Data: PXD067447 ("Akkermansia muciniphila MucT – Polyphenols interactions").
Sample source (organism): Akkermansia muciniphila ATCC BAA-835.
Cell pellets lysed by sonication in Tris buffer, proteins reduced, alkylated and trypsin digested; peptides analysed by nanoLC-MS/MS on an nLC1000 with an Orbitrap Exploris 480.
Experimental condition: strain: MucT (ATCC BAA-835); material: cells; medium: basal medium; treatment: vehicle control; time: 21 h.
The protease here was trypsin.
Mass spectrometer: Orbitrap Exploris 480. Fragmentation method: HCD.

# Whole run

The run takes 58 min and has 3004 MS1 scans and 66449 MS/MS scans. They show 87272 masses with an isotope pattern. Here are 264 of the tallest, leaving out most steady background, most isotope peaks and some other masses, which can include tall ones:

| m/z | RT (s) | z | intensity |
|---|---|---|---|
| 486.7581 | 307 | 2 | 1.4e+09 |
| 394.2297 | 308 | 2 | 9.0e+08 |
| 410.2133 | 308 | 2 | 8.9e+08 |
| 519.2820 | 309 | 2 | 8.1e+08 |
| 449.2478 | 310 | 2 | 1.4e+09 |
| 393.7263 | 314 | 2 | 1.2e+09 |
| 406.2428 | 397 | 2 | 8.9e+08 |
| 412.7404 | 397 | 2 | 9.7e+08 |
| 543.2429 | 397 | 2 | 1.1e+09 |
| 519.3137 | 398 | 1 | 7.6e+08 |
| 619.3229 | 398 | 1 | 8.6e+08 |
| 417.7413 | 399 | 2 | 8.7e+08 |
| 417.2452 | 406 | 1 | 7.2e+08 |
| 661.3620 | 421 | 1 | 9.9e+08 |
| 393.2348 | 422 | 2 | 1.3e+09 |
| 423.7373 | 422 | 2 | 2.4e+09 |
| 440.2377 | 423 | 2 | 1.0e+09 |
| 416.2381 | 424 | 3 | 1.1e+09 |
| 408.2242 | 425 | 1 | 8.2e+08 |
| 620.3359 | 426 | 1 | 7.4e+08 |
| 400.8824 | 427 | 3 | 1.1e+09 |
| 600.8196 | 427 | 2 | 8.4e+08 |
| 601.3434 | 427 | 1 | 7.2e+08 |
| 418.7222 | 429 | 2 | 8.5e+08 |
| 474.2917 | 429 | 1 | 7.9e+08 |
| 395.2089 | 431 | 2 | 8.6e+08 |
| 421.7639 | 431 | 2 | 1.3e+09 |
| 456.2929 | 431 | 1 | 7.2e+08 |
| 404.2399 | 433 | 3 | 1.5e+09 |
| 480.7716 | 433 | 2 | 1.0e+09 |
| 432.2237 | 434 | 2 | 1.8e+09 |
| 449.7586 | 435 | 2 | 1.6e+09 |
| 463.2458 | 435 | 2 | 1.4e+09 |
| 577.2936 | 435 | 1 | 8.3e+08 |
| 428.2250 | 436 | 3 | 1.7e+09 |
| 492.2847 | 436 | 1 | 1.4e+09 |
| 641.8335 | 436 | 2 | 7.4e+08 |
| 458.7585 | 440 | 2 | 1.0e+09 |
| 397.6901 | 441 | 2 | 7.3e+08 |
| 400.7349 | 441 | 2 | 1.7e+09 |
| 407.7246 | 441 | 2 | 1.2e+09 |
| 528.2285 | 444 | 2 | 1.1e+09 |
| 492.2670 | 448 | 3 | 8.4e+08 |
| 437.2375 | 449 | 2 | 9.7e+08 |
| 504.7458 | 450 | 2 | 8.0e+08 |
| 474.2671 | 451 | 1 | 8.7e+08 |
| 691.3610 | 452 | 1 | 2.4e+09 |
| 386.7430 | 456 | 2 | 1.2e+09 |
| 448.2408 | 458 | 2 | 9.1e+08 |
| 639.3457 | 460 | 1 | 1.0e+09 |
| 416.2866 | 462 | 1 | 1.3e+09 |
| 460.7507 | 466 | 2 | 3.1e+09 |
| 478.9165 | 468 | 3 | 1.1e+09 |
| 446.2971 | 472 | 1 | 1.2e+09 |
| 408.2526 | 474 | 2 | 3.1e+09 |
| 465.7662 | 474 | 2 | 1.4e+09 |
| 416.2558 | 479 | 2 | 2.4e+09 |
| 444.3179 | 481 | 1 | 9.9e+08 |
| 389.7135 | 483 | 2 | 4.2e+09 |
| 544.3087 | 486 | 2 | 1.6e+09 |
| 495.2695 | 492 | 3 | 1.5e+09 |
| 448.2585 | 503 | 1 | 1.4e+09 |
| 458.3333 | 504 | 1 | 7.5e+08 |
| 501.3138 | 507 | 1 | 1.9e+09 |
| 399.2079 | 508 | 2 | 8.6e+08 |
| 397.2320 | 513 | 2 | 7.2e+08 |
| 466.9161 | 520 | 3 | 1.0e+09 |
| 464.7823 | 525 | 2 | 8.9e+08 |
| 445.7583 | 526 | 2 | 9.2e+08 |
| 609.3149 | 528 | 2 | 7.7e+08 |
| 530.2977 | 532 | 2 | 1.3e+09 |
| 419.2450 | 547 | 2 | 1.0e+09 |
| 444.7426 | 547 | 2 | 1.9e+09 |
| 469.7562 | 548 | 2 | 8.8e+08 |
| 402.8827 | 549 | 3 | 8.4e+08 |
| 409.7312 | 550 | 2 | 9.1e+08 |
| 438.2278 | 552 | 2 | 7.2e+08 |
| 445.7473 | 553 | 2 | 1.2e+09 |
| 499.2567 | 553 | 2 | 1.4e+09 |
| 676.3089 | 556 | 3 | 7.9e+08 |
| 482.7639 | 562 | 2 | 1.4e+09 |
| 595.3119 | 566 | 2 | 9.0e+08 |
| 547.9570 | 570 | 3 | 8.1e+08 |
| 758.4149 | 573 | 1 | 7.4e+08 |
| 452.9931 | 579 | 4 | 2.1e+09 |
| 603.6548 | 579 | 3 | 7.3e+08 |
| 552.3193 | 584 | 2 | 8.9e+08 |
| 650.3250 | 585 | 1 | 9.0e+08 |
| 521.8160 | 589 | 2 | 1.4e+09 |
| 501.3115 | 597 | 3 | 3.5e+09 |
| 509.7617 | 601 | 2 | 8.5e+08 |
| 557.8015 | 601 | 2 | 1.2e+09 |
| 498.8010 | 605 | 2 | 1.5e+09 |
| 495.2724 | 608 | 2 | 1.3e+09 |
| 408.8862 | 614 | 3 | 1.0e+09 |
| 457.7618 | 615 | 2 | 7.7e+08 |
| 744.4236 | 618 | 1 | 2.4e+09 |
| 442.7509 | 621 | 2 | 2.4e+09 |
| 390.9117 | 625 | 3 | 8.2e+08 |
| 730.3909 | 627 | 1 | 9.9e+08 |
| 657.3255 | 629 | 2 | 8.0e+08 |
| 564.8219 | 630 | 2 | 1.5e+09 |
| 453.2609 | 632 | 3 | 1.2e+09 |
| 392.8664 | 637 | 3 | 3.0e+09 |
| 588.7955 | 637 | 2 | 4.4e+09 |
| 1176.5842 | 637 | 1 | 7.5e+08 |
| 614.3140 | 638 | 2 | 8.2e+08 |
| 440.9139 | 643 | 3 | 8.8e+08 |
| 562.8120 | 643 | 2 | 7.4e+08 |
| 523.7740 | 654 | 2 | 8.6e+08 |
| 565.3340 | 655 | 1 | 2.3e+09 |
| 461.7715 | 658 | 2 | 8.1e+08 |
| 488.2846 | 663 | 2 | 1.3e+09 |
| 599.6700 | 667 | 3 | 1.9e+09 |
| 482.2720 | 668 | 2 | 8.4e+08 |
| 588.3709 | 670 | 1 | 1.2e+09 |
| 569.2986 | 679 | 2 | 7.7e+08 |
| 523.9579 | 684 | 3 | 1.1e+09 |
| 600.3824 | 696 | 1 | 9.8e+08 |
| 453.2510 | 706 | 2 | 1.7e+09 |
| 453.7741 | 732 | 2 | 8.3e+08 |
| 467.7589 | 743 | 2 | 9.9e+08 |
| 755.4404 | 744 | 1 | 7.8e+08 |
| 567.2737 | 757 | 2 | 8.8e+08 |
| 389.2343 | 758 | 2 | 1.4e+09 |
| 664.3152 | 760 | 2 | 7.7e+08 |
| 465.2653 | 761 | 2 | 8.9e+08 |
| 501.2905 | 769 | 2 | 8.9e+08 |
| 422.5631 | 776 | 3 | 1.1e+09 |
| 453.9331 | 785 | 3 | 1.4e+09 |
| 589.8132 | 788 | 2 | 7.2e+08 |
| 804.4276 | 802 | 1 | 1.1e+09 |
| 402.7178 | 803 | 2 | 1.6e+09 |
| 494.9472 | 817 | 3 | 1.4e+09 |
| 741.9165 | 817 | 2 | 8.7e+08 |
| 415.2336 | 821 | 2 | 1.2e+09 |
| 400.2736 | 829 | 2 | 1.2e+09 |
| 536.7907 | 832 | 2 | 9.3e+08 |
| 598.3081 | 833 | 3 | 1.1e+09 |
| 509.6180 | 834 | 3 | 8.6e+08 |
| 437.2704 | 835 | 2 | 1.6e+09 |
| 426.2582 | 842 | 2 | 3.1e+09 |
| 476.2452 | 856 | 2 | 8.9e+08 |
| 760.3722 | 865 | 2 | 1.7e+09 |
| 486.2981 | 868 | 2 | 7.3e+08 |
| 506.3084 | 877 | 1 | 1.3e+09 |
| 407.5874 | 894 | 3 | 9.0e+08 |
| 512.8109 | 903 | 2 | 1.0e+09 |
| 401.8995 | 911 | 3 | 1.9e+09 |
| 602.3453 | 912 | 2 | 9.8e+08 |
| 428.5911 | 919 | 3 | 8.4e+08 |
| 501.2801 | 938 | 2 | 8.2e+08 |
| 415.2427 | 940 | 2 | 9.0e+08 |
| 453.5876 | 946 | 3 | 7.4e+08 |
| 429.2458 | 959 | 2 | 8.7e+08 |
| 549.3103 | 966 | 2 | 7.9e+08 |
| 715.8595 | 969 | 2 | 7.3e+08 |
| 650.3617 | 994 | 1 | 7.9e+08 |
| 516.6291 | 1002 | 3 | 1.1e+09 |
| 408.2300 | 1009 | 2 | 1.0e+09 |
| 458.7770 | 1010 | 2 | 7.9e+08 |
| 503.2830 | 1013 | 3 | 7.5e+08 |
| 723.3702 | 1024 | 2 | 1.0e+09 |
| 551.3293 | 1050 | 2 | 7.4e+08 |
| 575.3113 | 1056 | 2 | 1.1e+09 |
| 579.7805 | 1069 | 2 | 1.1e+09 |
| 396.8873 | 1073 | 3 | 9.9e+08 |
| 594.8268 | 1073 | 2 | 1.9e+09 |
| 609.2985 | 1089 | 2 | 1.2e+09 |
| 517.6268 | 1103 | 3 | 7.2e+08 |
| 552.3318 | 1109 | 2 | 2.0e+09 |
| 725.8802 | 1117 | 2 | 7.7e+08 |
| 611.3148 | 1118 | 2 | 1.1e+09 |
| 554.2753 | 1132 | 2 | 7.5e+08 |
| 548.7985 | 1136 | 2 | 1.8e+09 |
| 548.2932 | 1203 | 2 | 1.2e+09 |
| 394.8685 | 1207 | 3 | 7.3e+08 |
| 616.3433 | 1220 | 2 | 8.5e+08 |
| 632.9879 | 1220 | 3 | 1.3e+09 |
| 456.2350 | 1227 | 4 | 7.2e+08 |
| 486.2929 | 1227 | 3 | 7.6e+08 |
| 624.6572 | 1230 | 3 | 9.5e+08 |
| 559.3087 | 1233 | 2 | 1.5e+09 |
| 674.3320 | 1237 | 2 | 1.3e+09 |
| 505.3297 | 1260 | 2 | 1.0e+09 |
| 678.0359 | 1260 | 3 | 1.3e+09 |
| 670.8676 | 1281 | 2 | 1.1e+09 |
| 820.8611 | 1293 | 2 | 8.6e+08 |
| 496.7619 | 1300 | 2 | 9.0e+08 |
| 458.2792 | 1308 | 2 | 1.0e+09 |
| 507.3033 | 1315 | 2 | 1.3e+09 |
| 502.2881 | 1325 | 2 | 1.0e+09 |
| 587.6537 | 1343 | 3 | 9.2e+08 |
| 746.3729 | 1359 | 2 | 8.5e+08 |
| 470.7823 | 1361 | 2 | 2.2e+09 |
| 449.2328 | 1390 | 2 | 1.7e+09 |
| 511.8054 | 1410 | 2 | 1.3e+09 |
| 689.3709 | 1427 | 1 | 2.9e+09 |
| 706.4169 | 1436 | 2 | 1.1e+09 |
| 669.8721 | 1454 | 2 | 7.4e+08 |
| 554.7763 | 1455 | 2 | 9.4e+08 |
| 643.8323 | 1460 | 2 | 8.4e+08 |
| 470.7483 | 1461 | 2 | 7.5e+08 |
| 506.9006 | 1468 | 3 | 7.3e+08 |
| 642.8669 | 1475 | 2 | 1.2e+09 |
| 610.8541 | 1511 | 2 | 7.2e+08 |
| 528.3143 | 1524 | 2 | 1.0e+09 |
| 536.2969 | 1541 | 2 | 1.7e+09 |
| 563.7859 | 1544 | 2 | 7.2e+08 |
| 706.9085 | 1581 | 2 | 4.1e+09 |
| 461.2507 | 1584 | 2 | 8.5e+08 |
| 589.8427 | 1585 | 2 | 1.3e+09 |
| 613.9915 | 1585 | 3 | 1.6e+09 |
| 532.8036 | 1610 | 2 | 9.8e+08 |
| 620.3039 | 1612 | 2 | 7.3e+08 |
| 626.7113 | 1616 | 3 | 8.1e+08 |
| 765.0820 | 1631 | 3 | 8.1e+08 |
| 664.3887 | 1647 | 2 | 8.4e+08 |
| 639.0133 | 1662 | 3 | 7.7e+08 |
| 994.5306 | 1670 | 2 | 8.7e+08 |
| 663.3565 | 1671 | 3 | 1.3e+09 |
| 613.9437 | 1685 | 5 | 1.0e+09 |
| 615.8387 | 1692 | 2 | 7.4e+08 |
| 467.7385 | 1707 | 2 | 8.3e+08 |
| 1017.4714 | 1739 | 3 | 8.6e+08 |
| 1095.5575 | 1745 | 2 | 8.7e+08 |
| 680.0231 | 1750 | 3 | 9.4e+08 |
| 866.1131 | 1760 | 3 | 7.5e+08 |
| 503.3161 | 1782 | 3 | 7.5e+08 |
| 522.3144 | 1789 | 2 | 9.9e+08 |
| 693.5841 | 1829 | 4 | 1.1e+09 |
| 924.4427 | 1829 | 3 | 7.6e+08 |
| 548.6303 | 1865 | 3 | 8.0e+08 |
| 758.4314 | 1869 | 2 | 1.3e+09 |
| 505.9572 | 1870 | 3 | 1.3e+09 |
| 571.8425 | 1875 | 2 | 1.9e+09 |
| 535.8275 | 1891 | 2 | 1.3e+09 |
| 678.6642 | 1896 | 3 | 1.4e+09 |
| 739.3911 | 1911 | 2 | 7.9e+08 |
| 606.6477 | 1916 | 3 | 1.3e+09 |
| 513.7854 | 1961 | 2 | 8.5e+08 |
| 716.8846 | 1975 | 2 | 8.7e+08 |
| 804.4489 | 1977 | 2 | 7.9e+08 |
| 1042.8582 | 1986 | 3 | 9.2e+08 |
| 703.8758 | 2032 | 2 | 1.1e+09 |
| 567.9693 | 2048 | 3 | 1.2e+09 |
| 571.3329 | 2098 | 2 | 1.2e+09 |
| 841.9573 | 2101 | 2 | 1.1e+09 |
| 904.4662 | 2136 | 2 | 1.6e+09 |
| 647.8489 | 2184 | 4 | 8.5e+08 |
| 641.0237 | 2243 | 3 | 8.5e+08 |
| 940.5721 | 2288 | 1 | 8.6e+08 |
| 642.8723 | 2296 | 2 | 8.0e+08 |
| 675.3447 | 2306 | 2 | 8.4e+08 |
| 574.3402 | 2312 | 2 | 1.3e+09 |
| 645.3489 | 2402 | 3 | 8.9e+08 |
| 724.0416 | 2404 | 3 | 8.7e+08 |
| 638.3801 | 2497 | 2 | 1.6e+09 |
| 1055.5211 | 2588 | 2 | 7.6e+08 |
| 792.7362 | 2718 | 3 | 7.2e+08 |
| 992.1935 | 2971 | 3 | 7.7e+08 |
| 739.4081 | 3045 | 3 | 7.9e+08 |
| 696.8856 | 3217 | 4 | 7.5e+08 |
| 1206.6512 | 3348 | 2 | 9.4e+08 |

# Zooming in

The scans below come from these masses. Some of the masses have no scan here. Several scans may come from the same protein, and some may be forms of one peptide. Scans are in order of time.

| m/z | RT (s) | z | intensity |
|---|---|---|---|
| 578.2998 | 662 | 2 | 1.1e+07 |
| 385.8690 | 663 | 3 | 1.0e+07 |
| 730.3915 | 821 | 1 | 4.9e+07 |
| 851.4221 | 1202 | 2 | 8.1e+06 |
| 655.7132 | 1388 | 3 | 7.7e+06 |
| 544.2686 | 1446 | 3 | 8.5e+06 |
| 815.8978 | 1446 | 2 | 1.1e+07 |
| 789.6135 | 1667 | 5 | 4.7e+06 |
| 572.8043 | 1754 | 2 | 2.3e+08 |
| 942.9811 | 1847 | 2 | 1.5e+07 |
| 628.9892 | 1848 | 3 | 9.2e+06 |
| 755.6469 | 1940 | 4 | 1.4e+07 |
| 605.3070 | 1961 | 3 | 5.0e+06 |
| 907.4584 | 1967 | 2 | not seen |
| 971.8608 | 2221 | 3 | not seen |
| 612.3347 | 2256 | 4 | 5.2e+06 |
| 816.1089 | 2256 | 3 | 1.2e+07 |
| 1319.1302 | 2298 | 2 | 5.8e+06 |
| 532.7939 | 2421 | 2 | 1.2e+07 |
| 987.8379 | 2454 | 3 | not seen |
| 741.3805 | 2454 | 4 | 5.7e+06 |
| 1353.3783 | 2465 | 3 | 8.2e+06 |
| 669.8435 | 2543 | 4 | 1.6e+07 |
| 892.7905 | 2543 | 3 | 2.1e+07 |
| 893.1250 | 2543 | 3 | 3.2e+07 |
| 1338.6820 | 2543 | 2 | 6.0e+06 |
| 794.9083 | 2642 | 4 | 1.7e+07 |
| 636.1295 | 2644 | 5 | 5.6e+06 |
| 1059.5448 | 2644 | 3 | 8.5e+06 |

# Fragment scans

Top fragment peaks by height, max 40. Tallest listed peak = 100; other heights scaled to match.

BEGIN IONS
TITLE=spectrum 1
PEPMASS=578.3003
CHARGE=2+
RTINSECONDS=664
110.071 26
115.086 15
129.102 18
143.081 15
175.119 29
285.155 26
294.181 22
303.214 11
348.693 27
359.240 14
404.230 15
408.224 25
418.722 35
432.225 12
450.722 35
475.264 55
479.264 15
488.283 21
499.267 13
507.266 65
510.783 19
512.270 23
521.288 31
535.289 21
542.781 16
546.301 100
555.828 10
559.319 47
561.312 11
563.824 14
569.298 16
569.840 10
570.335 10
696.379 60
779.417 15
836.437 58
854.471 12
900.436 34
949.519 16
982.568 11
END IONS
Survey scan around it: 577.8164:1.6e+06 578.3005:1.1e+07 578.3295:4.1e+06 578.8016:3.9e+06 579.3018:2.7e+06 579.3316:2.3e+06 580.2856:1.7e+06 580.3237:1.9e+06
Annotation:
ion	m/z
Imm-H	110.071
a2	115.086
b2	143.081
y1	175.119
y6^2+	348.693
y3	359.240
y8-64^2+	418.722
y8^2+	450.722
y9-64^2+	475.264
y4	488.283
y9^2+	507.266
y10-64^2+	510.783
y10^2+	542.781
precursor-64^2+	546.301
y5	559.319
precursor-18^2+	569.298
y6	696.379
y7-64	779.417
y8-64	836.437
y8	900.436
y9-64	949.519
Suggested sequence: AALGM(ox)HAELAR
Estimated probability: 99%
From: Succinate CoA transferase (Amuc_0206, B2UMA1)

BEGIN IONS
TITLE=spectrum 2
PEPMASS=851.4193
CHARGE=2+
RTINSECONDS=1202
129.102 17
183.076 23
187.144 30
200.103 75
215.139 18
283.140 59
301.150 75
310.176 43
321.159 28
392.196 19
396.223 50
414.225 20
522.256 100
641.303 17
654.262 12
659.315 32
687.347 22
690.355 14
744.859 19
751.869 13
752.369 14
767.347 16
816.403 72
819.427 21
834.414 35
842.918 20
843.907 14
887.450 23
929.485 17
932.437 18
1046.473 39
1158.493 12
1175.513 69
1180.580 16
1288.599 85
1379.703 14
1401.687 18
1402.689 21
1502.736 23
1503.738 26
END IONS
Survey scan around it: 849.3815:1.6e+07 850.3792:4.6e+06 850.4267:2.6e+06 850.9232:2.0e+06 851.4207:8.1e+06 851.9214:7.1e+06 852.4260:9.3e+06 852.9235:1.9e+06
Annotation:
ion	m/z
y1-18	129.102
b2-17	183.076
int(TI-28)	187.144
b2	200.103
int(TI)	215.139
b3-18	283.140
b3	301.150
y2	310.176
b4-18	396.223
y4	522.256
y5-18	641.303
y5	659.315
y12^2+	751.869
y12^2+ isotope	752.369
y7	932.437
y8	1046.473
y9-17	1158.493
y9	1175.513
b10	1180.580
y10	1288.599
y11	1401.687
y11 isotope	1402.689
y12	1502.736
y12 isotope	1503.738
Suggested sequence: AQTIIENC(pam)VHPDYK
Estimated probability: 75%
From: Succinate CoA transferase (Amuc_0206, B2UMA1), if the peptide is right

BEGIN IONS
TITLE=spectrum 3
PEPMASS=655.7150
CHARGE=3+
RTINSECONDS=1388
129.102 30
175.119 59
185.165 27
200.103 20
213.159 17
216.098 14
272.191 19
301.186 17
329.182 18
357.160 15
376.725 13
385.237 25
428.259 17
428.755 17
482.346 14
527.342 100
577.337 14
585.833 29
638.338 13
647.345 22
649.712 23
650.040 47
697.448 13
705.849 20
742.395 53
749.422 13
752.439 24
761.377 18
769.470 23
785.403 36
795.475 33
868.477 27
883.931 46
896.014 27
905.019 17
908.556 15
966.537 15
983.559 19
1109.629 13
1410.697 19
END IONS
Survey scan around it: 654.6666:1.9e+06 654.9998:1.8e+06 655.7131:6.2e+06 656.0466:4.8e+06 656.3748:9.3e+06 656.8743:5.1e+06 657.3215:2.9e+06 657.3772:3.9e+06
Annotation:
ion	m/z
y1	175.119
a2	185.165
b2	213.159
y4^2+	272.191
y6-17^2+	376.725
y6^2+	385.237
y7^2+	428.755
b4	482.346
y10^2+	585.833
precursor-18^3+	649.712
precursor-17^3+	650.040
y13^2+	742.395
y6-17	752.439
y6	769.470
b7	795.475
y15-17^2+	868.477
b16^2+	896.014
b8	908.556
b10	1109.629
Suggested sequence: LVLRPSEISNSPEVIRR
Estimated probability: 99%
From: Succinate CoA transferase (Amuc_0206, B2UMA1)

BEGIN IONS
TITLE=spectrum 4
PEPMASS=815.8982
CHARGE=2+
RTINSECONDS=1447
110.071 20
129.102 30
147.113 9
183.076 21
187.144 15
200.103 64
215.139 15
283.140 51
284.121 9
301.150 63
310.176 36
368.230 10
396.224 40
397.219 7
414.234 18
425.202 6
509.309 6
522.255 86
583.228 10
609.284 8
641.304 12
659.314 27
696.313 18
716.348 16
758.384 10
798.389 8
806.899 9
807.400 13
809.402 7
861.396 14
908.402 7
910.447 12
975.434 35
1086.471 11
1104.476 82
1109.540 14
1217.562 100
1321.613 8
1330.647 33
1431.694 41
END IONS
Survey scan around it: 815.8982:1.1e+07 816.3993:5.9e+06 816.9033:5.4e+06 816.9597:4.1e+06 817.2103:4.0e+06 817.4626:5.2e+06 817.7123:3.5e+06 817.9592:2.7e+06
Annotation:
ion	m/z
Imm-H	110.071
y1-18	129.102
y1	147.113
b2-17	183.076
int(TI-28)	187.144
b2	200.103
int(TI)	215.139
b3-18	283.140
b3-17	284.121
b3	301.150
y2	310.176
b4-18	396.224
b4	414.234
y3	425.202
b5-18	509.309
y4	522.255
y10^2+	609.284
y5-18	641.304
y5	659.314
y12^2+	716.348
y6	758.384
precursor-18^2+	806.899
precursor-18^2+ isotope	807.400
y7	861.396
y8	975.434
y9-18	1086.471
y9	1104.476
b10	1109.540
y10	1217.562
b12	1321.613
y11	1330.647
y12	1431.694
Suggested sequence: AQTIIENCVHPDYK
Estimated probability: 99%
From: Succinate CoA transferase (Amuc_0206, B2UMA1)

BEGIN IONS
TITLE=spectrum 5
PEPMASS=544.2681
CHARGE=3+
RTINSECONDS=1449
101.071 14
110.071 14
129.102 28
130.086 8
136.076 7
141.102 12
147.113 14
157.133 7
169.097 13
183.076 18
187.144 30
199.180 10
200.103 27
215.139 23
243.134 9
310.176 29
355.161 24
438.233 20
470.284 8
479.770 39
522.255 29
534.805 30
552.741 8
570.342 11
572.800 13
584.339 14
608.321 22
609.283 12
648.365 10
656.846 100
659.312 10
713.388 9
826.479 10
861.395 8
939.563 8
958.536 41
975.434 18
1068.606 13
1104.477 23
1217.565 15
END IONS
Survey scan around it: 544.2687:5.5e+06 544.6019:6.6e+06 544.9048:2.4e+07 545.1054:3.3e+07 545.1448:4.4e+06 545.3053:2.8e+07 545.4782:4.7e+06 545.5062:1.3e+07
The same neutral mass as scan 4, in a different charge state and at about the same time. Recurring here: that scan's y2, y4, y5, y7, y8, y9, y10 and y10^2+.
Annotation:
ion	m/z
Imm-Q	101.071
Imm-H	110.071
y1-18	129.102
y1-17	130.086
Imm-Y	136.076
y1	147.113
b2-17	183.076
b2	200.103
y2	310.176
y4	522.255
y9^2+	552.741
y10^2+	609.283
y5	659.312
y7	861.395
y8	975.434
y9	1104.477
y10	1217.565
Suggested sequence: AQTIIENCVHPDYK
Estimated probability: 99%
From: Succinate CoA transferase (Amuc_0206, B2UMA1)

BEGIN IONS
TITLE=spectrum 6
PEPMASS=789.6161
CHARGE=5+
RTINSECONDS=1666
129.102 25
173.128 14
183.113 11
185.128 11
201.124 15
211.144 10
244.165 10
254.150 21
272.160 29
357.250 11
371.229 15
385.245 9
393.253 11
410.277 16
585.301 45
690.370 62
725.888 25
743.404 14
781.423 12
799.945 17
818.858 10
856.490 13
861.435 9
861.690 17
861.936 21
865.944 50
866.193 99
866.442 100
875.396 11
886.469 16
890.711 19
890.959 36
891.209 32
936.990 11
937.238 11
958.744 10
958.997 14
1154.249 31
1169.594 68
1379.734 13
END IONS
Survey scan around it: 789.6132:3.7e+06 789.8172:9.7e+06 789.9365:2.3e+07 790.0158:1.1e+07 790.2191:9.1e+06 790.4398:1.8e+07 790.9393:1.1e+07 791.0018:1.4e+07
Annotation:
ion	m/z
y1-18	129.102
a2	173.128
b2-18	183.113
b2	201.124
y2	244.165
b3-18	254.150
b3	272.160
a4	357.250
int(SAIV)	371.229
b4	385.245
y7^2+	393.253
y14^2+	743.404
y15^2+	799.945
y16^2+	856.490
y24^3+	886.469
y31^3+	1154.249
Suggested sequence: ISAIVPMVSHHDHTEHDVNIIITEQGVADLRGKSPK
Estimated probability: 90%
From: Succinate CoA transferase (Amuc_0206, B2UMA1)

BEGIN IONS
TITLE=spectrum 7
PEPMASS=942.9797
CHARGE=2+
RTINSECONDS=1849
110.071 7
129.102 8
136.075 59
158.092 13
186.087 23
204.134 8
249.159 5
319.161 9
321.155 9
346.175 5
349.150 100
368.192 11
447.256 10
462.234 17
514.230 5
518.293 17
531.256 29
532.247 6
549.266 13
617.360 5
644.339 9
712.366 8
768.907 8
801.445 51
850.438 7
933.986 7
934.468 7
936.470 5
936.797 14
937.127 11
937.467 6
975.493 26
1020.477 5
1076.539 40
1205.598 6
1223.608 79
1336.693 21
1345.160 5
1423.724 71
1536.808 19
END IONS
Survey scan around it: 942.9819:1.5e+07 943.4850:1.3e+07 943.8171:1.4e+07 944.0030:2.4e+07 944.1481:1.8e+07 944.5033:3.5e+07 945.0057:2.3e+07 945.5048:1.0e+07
Annotation:
ion	m/z
y1-18	129.102
Imm-Y	136.075
a2	158.092
b2	186.087
y2	204.134
y3	319.161
a3	321.155
b3	349.150
y4	447.256
b4	462.234
y5	518.293
b5-18	531.256
b5	549.266
y6	617.360
b6-18	644.339
y13^2+	712.366
y14^2+	768.907
y8	801.445
y15^2+	850.438
precursor-17^2+	934.468
y9	975.493
y10	1076.539
y11-18	1205.598
y11	1223.608
y12	1336.693
y13	1423.724
y14	1536.808
Suggested sequence: NAYISIFTC(pam)PSVAKDGK
Estimated probability: 90%
From: Succinate CoA transferase (Amuc_0206, B2UMA1)

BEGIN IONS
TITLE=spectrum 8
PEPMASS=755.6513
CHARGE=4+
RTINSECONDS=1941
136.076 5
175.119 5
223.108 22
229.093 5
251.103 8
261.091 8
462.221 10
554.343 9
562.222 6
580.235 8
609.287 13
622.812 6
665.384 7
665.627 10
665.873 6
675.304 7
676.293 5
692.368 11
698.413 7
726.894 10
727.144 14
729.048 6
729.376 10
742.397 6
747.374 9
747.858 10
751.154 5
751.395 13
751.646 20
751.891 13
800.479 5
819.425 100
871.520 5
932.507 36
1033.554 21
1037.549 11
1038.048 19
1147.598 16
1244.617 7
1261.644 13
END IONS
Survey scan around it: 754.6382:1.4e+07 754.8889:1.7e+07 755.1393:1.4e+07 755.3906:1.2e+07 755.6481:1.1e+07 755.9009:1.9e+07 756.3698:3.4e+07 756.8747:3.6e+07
Annotation:
ion	m/z
y1	175.119
y18^3+	698.413
y24^4+	726.894
y24^4+ isotope	727.144
y13^2+	742.397
precursor-18^4+	751.154
precursor-17^4+	751.395
precursor-17^4+ isotope	751.646
precursor-17^4+ 2nd isotope	751.891
Suggested sequence: DMDFFRDKLVLRPSEISNSPEVIRR
Estimated probability: 60%
From: Succinate CoA transferase (Amuc_0206, B2UMA1), if the peptide is right
Likely co-fragmented peptide: SYNNTLPIFGEEK/2 at m/z 756.37, with b2 251.103, y4 462.221, b5 580.235, y5 609.287, y7 819.425, y8 932.507, y9 1033.554, y10 1147.598, y11 1261.644

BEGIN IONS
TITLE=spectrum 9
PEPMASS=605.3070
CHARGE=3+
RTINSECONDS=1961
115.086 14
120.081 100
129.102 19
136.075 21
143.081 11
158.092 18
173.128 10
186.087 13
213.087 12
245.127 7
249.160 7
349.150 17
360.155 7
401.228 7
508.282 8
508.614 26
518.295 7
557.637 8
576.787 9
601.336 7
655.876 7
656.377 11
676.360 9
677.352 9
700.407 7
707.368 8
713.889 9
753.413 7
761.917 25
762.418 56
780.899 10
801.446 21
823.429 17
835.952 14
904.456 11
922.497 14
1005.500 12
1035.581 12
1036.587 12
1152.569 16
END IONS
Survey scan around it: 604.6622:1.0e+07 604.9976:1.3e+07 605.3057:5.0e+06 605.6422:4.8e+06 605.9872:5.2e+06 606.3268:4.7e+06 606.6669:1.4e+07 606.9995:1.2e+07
Relative to scan 7, the neutral mass is about 71.05 Da lighter. Recurring here: that scan's b2, b3, y5 and y8. Shifted by that mass: that scan's y9 to 904.456, y10 to 1005.500, y11 to 1152.569.
Annotation:
ion	m/z
Imm-F	120.081
y1-18	129.102
Imm-Y	136.075
a2	158.092
b2	186.087
b3	349.150
y8^2+	401.228
y5	518.295
y11^2+	576.787
y8	801.446
y9	904.456
y10	1005.500
y11	1152.569
Suggested sequence: NAYISIFTCPSVAKDGK
Estimated probability: 90%
From: Succinate CoA transferase (Amuc_0206, B2UMA1)
Likely co-fragmented peptide: AAFPDFKLVFTNKGEK/3 at m/z 604.66, with b2 143.081, y6 676.360, y7 823.429, y8 922.497, y9 1035.581

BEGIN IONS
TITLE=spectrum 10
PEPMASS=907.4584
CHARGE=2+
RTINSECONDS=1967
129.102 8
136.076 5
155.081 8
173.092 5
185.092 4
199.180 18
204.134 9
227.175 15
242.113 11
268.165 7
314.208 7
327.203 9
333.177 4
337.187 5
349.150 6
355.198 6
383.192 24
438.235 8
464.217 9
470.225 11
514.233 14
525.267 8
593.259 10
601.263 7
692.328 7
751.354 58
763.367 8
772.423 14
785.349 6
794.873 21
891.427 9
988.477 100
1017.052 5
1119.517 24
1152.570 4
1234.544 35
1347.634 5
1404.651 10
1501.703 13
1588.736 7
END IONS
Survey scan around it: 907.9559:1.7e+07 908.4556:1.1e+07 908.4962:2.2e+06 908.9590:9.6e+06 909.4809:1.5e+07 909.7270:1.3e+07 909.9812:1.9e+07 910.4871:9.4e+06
Relative to scan 7, the neutral mass is about 71.04 Da lighter. The peaks in common include that scan's b3 and y2. Moved by the same mass: scan 7's y11 to 1152.570.
Annotation:
ion	m/z
y1-18	129.102
Imm-Y	136.076
y2	204.134
b3	349.150
int(PSVA)	355.198
y10-17	988.477
y11	1152.570
Suggested sequence: NAYISIFTCPSVAKDGK
Estimated probability: 60%
From: Succinate CoA transferase (Amuc_0206, B2UMA1), if the peptide is right
Likely co-fragmented peptide: IISPGIDMPGAAVEMEGK/2 at m/z 907.96, with b2 227.175, b3 314.208, y3 333.177, y4 464.217, y5 593.259, y6 692.328, y7 763.367, y9 891.427, y11 1119.517, y12 1234.544, y13 1347.634, y14 1404.651, y15 1501.703, y16 1588.736

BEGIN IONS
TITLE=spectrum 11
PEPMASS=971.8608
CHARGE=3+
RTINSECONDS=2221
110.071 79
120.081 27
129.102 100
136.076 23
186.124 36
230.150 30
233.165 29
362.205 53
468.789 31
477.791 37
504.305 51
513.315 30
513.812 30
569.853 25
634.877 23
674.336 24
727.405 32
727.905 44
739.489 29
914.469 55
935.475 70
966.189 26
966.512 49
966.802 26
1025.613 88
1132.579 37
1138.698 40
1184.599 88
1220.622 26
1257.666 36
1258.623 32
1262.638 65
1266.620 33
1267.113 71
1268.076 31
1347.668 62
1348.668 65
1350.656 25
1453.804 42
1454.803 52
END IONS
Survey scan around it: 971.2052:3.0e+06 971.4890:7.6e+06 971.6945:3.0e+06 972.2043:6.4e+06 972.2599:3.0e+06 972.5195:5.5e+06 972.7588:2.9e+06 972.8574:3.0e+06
Annotation:
ion	m/z
Imm-H	110.071
y1-18	129.102
Imm-Y	136.076
y2-18	230.150
y4	362.205
b9-18^2+	468.789
b9^2+	477.791
b10-18^2+	504.305
b10^2+	513.315
b11^2+	569.853
y13^2+	674.336
b14^2+	727.405
b14^2+ isotope	727.905
b7	739.489
y9	914.469
b10	1025.613
b11	1138.698
y12	1184.599
y13	1347.668
y13 isotope	1348.668
b14	1453.804
b14 isotope	1454.803
Suggested sequence: RLGVISINTAIEADIYGNVNSTHIGGTK
Estimated probability: 45%
Other possibilities: RLGVISINTAIEADLYGNVNSTHIGGTK (confidence 45%)
These differ only by I and L, which have the same mass.
From: Succinate CoA transferase (Amuc_0206, B2UMA1)

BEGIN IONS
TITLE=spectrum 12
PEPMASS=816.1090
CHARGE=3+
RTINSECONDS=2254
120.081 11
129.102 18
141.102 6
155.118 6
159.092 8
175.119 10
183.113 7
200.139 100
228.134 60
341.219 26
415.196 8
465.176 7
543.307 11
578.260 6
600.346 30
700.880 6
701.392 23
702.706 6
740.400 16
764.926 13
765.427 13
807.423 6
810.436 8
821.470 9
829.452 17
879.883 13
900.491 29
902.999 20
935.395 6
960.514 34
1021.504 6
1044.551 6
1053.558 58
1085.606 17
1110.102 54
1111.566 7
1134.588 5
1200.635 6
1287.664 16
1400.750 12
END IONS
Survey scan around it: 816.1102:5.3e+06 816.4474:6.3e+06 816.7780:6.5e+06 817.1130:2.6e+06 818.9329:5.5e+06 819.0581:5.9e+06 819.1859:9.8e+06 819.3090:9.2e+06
Annotation:
ion	m/z
Imm-W	159.092
y1	175.119
a2	200.139
b2	228.134
b3	341.219
int(LWD)	415.196
int(WDY)	465.176
y10^2+	543.307
int(LWDY)	578.260
y5	600.346
y13^2+	700.880
y6	701.392
y18^3+	702.706
y19^3+	740.400
y14^2+	764.926
y14^2+ isotope	765.427
precursor-17^3+	810.436
y15^2+	821.470
y7	829.452
y8	900.491
y16^2+	902.999
y17^2+	960.514
y18-18^2+	1044.551
y18^2+	1053.558
y10	1085.606
y19^2+	1110.102
y11	1200.635
y12	1287.664
y13	1400.750
Suggested sequence: NILWDYLKLSDGKAQTPQSIR
Estimated probability: 99%
From: Succinate CoA transferase (Amuc_0206, B2UMA1)

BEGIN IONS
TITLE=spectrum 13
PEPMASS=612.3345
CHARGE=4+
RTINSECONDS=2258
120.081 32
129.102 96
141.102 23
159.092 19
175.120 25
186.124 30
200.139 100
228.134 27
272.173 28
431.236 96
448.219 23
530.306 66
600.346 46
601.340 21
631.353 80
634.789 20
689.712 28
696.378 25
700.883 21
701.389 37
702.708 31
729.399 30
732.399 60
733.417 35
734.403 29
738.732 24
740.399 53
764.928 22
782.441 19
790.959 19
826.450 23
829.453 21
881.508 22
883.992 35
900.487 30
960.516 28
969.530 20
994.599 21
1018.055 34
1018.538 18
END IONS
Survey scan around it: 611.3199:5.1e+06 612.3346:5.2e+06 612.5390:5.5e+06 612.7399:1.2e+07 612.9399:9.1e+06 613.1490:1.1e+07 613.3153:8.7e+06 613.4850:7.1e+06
Same neutral mass as scan 12, at another charge and at about the same time. Recurring here: scan 12's y6, y7, y8, y13^2+, y14^2+, y17^2+, y18^3+ and y19^3+.
Annotation:
ion	m/z
Imm-W	159.092
y1	175.120
a2	200.139
b2	228.134
y5	600.346
y13^2+	700.883
y6	701.389
y18^3+	702.708
y19^3+	740.399
y14^2+	764.928
y7	829.453
y8	900.487
y17^2+	960.516
Suggested sequence: NILWDYLKLSDGKAQTPQSIR
Estimated probability: 99%
From: Succinate CoA transferase (Amuc_0206, B2UMA1)

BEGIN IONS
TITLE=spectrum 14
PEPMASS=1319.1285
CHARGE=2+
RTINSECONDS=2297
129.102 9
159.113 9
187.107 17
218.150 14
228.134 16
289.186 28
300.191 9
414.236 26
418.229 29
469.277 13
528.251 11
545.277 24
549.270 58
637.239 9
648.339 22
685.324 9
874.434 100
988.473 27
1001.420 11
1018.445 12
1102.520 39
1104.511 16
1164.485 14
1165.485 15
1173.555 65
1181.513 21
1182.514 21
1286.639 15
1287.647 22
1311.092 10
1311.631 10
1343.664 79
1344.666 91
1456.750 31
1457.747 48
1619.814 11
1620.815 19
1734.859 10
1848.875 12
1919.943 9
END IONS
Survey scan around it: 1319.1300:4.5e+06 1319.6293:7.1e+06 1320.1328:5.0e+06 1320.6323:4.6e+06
Annotation: nothing assigned
Suggested sequence: none found

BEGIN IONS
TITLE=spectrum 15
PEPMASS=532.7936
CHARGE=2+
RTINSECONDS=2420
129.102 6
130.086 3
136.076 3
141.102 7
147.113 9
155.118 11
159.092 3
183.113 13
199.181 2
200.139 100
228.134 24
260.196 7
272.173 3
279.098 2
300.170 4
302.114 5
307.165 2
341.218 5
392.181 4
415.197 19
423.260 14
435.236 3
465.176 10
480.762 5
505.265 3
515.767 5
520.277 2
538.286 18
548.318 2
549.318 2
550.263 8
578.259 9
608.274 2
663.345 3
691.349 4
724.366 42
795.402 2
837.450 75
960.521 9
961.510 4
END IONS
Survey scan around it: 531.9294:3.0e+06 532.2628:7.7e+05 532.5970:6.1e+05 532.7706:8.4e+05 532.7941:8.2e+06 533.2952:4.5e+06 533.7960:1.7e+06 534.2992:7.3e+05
Annotation:
ion	m/z
y1-18	129.102
y1-17	130.086
Imm-Y	136.076
y1	147.113
Imm-W	159.092
a2	200.139
b2	228.134
y2	260.196
int(LW-28)	272.173
int(DY)	279.098
int(LW)	300.170
int(WD)	302.114
b3	341.218
int(DYL)	392.181
int(LWD)	415.197
y3	423.260
int(WDY)	465.176
y4-18	520.277
y4	538.286
int(LWDY)	578.259
y5	724.366
y6	837.450
Suggested sequence: NILWDYLK
Estimated probability: 99%
From: Succinate CoA transferase (Amuc_0206, B2UMA1)

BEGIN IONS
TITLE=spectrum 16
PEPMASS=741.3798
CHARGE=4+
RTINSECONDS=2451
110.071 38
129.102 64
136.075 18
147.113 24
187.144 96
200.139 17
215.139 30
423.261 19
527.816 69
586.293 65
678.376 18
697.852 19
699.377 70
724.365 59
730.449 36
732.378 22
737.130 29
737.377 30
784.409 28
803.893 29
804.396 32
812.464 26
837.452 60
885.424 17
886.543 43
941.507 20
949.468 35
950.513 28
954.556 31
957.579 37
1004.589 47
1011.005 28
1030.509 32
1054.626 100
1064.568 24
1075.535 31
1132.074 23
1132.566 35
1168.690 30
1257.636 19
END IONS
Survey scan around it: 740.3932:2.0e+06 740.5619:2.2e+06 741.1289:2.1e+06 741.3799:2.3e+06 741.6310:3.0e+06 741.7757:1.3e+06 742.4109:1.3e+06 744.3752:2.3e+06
Annotation:
ion	m/z
Imm-H	110.071
y1-18	129.102
Imm-Y	136.075
y1	147.113
int(TI-28)	187.144
int(TI)	215.139
y3	423.261
b5	586.293
y10^2+	678.376
b12^2+	697.852
b6	699.377
y5	724.365
b13-18^2+	737.377
y12^2+	784.409
b14^2+	803.893
b14^2+ isotope	804.396
b7	812.464
y6	837.452
b15^2+	885.424
b8	941.507
b16^2+	949.468
y16^2+	1011.005
y8	1064.568
y17^2+	1075.535
y18^2+	1132.074
y18^2+ isotope	1132.566
b11	1257.636
Suggested sequence: ERAQTIIENCVHPDYKNILWDYLK with an M+1 precursor
Estimated probability: 99%
From: Succinate CoA transferase (Amuc_0206, B2UMA1)

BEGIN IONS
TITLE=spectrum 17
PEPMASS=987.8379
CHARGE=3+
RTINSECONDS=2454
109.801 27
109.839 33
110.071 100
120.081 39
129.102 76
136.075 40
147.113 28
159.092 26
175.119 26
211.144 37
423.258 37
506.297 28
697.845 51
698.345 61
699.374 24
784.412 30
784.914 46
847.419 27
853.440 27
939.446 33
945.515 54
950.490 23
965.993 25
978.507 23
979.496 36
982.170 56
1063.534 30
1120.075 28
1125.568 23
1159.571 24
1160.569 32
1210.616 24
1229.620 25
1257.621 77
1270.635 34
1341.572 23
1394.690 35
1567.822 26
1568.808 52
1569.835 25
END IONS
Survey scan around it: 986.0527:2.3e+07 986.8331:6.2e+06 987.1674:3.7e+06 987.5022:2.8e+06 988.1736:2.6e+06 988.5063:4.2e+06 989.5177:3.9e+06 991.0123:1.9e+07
Annotation:
ion	m/z
Imm-H	110.071
y1-18	129.102
Imm-Y	136.075
y1	147.113
Imm-W	159.092
y3	423.258
b12^2+	697.845
b12^2+ isotope	698.345
b6	699.374
y12^2+	784.412
y12^2+ isotope	784.914
precursor-17^3+	982.170
b11	1257.621
b12	1394.690
y12	1567.822
Suggested sequence: ERAQTIIENCVHPDYKNILWDYLK
Estimated probability: 60%
From: Succinate CoA transferase (Amuc_0206, B2UMA1), if the peptide is right

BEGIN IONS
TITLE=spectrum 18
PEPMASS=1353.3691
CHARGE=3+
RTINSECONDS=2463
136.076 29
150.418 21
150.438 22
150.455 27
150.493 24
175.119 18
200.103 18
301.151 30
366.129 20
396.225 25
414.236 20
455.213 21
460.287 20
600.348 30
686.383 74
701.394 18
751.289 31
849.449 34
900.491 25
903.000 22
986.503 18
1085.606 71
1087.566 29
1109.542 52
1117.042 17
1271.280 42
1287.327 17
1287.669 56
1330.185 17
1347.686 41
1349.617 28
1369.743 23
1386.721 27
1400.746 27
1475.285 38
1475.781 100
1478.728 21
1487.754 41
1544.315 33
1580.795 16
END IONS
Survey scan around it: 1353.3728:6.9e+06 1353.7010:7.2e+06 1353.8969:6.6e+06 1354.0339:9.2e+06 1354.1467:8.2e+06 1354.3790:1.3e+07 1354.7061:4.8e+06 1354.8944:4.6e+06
Against scan 13, this peptide measures about 1611.78 Da heavier. Recurring here: scan 13's y1, y5, y6 and y8.
Annotation:
ion	m/z
Imm-Y	136.076
y1	175.119
b2	200.103
b3	301.151
b4-18	396.225
b4	414.236
y5	600.348
y6	701.394
y8	900.491
y16^2+	903.000
y10	1085.606
b10	1109.542
y12	1287.669
precursor-17^3+	1347.686
y13	1400.746
y25^2+	1475.285
y25^2+ isotope	1475.781
b25-17^2+	1478.728
Suggested sequence: AQTIIENCVHPDYKNILWDYLKLSDGKAQTPQSIR
Estimated probability: 90%
From: Succinate CoA transferase (Amuc_0206, B2UMA1)

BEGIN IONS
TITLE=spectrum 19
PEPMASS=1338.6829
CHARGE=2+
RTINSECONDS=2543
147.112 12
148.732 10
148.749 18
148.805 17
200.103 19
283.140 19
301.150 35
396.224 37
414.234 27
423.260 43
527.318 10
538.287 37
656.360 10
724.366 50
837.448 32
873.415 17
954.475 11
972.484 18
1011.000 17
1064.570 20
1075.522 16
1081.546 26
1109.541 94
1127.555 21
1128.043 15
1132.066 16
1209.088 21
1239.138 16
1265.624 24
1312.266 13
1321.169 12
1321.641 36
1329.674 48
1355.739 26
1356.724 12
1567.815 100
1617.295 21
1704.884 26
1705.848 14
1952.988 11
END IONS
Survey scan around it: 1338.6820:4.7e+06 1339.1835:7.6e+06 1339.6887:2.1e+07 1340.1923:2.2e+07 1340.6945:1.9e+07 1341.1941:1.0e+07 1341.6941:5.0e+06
Compared with scan 5, this peptide measures about 1045.57 Da heavier. The peaks in common include scan 5's b2 and y1. Shifted by that mass, divided by the ion's charge: that scan's y2 to 1355.739 (y10 here), y4 to 1567.815 (y12 here), y5 to 1704.884 (y13 here), y9^2+ to 1075.522 (y17^2+ here), y10^2+ to 1132.066 (y18^2+ here).
Annotation:
ion	m/z
y1	147.112
b2	200.103
b3-18	283.140
b3	301.150
b4-18	396.224
b4	414.234
y3	423.260
b5	527.318
y4	538.287
b6	656.360
y5	724.366
y6	837.448
b8	873.415
b9-18	954.475
b9	972.484
y16^2+	1011.000
y8	1064.570
y17^2+	1075.522
a10	1081.546
b10	1109.541
b19^2+	1127.555
y18^2+	1132.066
b20^2+	1209.088
y20^2+	1239.138
b21^2+	1265.624
precursor-18^2+	1329.674
y10	1355.739
y12	1567.815
y13	1704.884
b17	1952.988
Suggested sequence: AQTIIENCVHPDYKNILWDYLK
Estimated probability: 99%
From: Succinate CoA transferase (Amuc_0206, B2UMA1)

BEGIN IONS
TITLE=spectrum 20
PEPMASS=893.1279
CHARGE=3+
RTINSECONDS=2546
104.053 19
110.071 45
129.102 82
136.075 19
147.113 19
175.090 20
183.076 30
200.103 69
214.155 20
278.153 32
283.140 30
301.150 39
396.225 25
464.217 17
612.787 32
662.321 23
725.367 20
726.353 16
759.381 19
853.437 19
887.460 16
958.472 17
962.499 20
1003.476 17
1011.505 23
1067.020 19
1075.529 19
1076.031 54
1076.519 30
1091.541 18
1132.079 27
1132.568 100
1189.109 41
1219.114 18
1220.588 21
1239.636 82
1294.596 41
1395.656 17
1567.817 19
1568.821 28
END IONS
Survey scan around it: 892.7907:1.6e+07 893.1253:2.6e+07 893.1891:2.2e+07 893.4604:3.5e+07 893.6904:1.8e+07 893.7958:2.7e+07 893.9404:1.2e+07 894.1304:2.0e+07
Relative to scan 19, this peptide measures about 1.01 Da heavier. Shared peaks include scan 19's b2, b3 and y1. Moved by the same mass, divided by the ion's charge: that scan's y12 to 1568.821, y16^2+ to 1011.505, y17^2+ to 1076.031, y18^2+ to 1132.568, y20^2+ to 1239.636.
Annotation:
ion	m/z
Imm-H	110.071
y1-18	129.102
Imm-Y	136.075
y1	147.113
b2-17	183.076
b2	200.103
b3-18	283.140
b3	301.150
b4-18	396.225
y13^2+	853.437
precursor-17^3+	887.460
y16^2+	1011.505
y17-18^2+	1067.020
y17^2+	1076.031
b10-18	1091.541
y18^2+	1132.568
y19^2+	1189.109
y20^2+	1239.636
y12	1568.821
Suggested sequence: AQTIIENCVHPDYKN(deam)ILWDYLK
Estimated probability: 75%
Other possibilities: AQTIIEN(deam)CVHPDYKNILWDYLK (confidence 15%)
From: Succinate CoA transferase (Amuc_0206, B2UMA1)

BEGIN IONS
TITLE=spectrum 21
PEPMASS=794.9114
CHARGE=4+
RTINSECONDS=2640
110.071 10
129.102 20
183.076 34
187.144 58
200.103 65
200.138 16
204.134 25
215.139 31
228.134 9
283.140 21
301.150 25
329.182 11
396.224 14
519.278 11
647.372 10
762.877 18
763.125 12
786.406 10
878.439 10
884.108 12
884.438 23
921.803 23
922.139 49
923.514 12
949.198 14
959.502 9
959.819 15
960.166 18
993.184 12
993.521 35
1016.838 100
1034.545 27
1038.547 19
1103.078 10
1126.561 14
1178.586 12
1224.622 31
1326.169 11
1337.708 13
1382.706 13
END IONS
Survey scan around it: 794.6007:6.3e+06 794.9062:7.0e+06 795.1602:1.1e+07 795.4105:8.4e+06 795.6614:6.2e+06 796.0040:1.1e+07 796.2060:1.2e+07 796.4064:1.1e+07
Compared with scan 19, the neutral mass is about 500.27 Da heavier. Recurring here: that scan's b2 and b3. Shifted by that mass: scan 19's y1 to 647.372 (y6 here), y3 to 923.514 (y8 here), y4 to 1038.547 (y9 here), y5 to 1224.622 (y10 here), y6 to 1337.708 (y11 here).
Annotation:
ion	m/z
Imm-H	110.071
y1-18	129.102
b2-17	183.076
int(TI-28)	187.144
b2	200.103
int(NI-28)	200.138
y2	204.134
int(TI)	215.139
int(NI)	228.134
b3-18	283.140
b3	301.150
b4-18	396.224
y5	519.278
y6	647.372
y22^3+	884.108
y22^3+ isotope	884.438
y23^3+	921.803
y23^3+ isotope	922.139
y8	923.514
y24^3+	959.502
y25^3+	993.184
y25^3+ isotope	993.521
y17^2+	1034.545
y9	1038.547
y18^2+	1103.078
y10	1224.622
y11	1337.708
Suggested sequence: AQTIIENCVHPDYKNILWDYLKLSDGK
Estimated probability: 99%
From: Succinate CoA transferase (Amuc_0206, B2UMA1)

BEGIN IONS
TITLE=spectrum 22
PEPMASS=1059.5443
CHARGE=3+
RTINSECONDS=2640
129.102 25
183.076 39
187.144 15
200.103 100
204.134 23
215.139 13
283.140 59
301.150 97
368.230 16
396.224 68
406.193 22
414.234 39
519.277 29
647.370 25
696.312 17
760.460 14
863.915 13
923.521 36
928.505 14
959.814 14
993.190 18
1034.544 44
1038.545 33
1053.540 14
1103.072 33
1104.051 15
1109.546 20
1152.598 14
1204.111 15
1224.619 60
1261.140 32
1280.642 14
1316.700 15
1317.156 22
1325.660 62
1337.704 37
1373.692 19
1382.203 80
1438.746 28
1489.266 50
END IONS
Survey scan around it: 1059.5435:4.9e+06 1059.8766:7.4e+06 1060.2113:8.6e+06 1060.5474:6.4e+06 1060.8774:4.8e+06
The same neutral mass as scan 21, in a different charge state and at about the same time. Shared peaks include scan 21's y5, y6, y8, y9, y10, y11, y17^2+ and y18^2+.
Annotation:
ion	m/z
y1-18	129.102
b2-17	183.076
int(TI-28)	187.144
b2	200.103
y2	204.134
int(TI)	215.139
b3-18	283.140
b3	301.150
b4-18	396.224
y4	406.193
b4	414.234
y5	519.277
y6	647.370
y7	760.460
b15^2+	863.915
y8	923.521
y15^2+	928.505
y17^2+	1034.544
y9	1038.545
precursor-18^3+	1053.540
y18^2+	1103.072
b10	1109.546
y19^2+	1152.598
y20^2+	1204.111
y10	1224.619
y21^2+	1261.140
y22-17^2+	1317.156
y22^2+	1325.660
y11	1337.704
y23-17^2+	1373.692
y23^2+	1382.203
y24^2+	1438.746
y25^2+	1489.266
Suggested sequence: AQTIIENCVHPDYKNILWDYLKLSDGK
Estimated probability: 99%
From: Succinate CoA transferase (Amuc_0206, B2UMA1)

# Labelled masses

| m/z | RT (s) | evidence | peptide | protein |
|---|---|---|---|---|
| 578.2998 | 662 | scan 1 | AALGM(ox)HAELAR | Succinate CoA transferase (B2UMA1) |
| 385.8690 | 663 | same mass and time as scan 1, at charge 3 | AALGM(ox)HAELAR | Succinate CoA transferase (B2UMA1) |
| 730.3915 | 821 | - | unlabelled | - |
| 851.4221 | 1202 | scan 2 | AQTIIENC(pam)VHPDYK (uncertain) | Succinate CoA transferase (B2UMA1), if the peptide is right |
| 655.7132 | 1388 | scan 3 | LVLRPSEISNSPEVIRR | Succinate CoA transferase (B2UMA1) |
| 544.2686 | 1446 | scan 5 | AQTIIENCVHPDYK | Succinate CoA transferase (B2UMA1) |
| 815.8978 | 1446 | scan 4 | AQTIIENCVHPDYK | Succinate CoA transferase (B2UMA1) |
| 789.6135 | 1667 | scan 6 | ISAIVPMVSHHDHTEHDVNIIITEQGVADLRGKSPK | Succinate CoA transferase (B2UMA1) |
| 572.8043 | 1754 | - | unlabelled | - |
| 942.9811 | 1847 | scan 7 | NAYISIFTC(pam)PSVAKDGK | Succinate CoA transferase (B2UMA1) |
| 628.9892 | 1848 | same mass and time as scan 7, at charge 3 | NAYISIFTC(pam)PSVAKDGK | Succinate CoA transferase (B2UMA1) |
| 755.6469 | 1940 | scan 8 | DMDFFRDKLVLRPSEISNSPEVIRR (uncertain) | Succinate CoA transferase (B2UMA1), if the peptide is right |
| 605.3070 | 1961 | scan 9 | NAYISIFTCPSVAKDGK | Succinate CoA transferase (B2UMA1) |
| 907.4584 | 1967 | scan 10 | NAYISIFTCPSVAKDGK (uncertain) | Succinate CoA transferase (B2UMA1), if the peptide is right |
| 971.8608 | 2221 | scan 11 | RLGVISINTAIEADIYGNVNSTHIGGTK (I or L uncertain) | Succinate CoA transferase (B2UMA1) |
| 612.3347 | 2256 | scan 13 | NILWDYLKLSDGKAQTPQSIR | Succinate CoA transferase (B2UMA1) |
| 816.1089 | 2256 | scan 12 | NILWDYLKLSDGKAQTPQSIR | Succinate CoA transferase (B2UMA1) |
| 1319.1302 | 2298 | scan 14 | unlabelled | - |
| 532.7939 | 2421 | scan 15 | NILWDYLK | Succinate CoA transferase (B2UMA1) |
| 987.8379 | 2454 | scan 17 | ERAQTIIENCVHPDYKNILWDYLK (uncertain) | Succinate CoA transferase (B2UMA1), if the peptide is right |
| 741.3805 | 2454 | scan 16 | ERAQTIIENCVHPDYKNILWDYLK with an M+1 precursor | Succinate CoA transferase (B2UMA1) |
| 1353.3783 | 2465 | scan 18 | AQTIIENCVHPDYKNILWDYLKLSDGKAQTPQSIR | Succinate CoA transferase (B2UMA1) |
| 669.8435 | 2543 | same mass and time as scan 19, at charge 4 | AQTIIENCVHPDYKNILWDYLK | Succinate CoA transferase (B2UMA1) |
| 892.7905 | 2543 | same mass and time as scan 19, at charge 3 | AQTIIENCVHPDYKNILWDYLK | Succinate CoA transferase (B2UMA1) |
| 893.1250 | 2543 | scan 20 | AQTIIENCVHPDYKN(deam)ILWDYLK (uncertain) | Succinate CoA transferase (B2UMA1) |
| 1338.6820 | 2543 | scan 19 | AQTIIENCVHPDYKNILWDYLK | Succinate CoA transferase (B2UMA1) |
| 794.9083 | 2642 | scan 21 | AQTIIENCVHPDYKNILWDYLKLSDGK | Succinate CoA transferase (B2UMA1) |
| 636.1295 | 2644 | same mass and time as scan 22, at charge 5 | AQTIIENCVHPDYKNILWDYLKLSDGK | Succinate CoA transferase (B2UMA1) |
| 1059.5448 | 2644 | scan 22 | AQTIIENCVHPDYKNILWDYLKLSDGK | Succinate CoA transferase (B2UMA1) |

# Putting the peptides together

- Scans 1, 3, 4, 5, 6, 7, 9, 11, 12, 13, 15, 16, 18, 19, 20, 21 and 22: 12 peptides of Succinate CoA transferase (Amuc_0206, B2UMA1). These scans cover residues 328-371 and 385-485 of its 498 residues. Scans 2, 8, 10 and 17 may belong here too.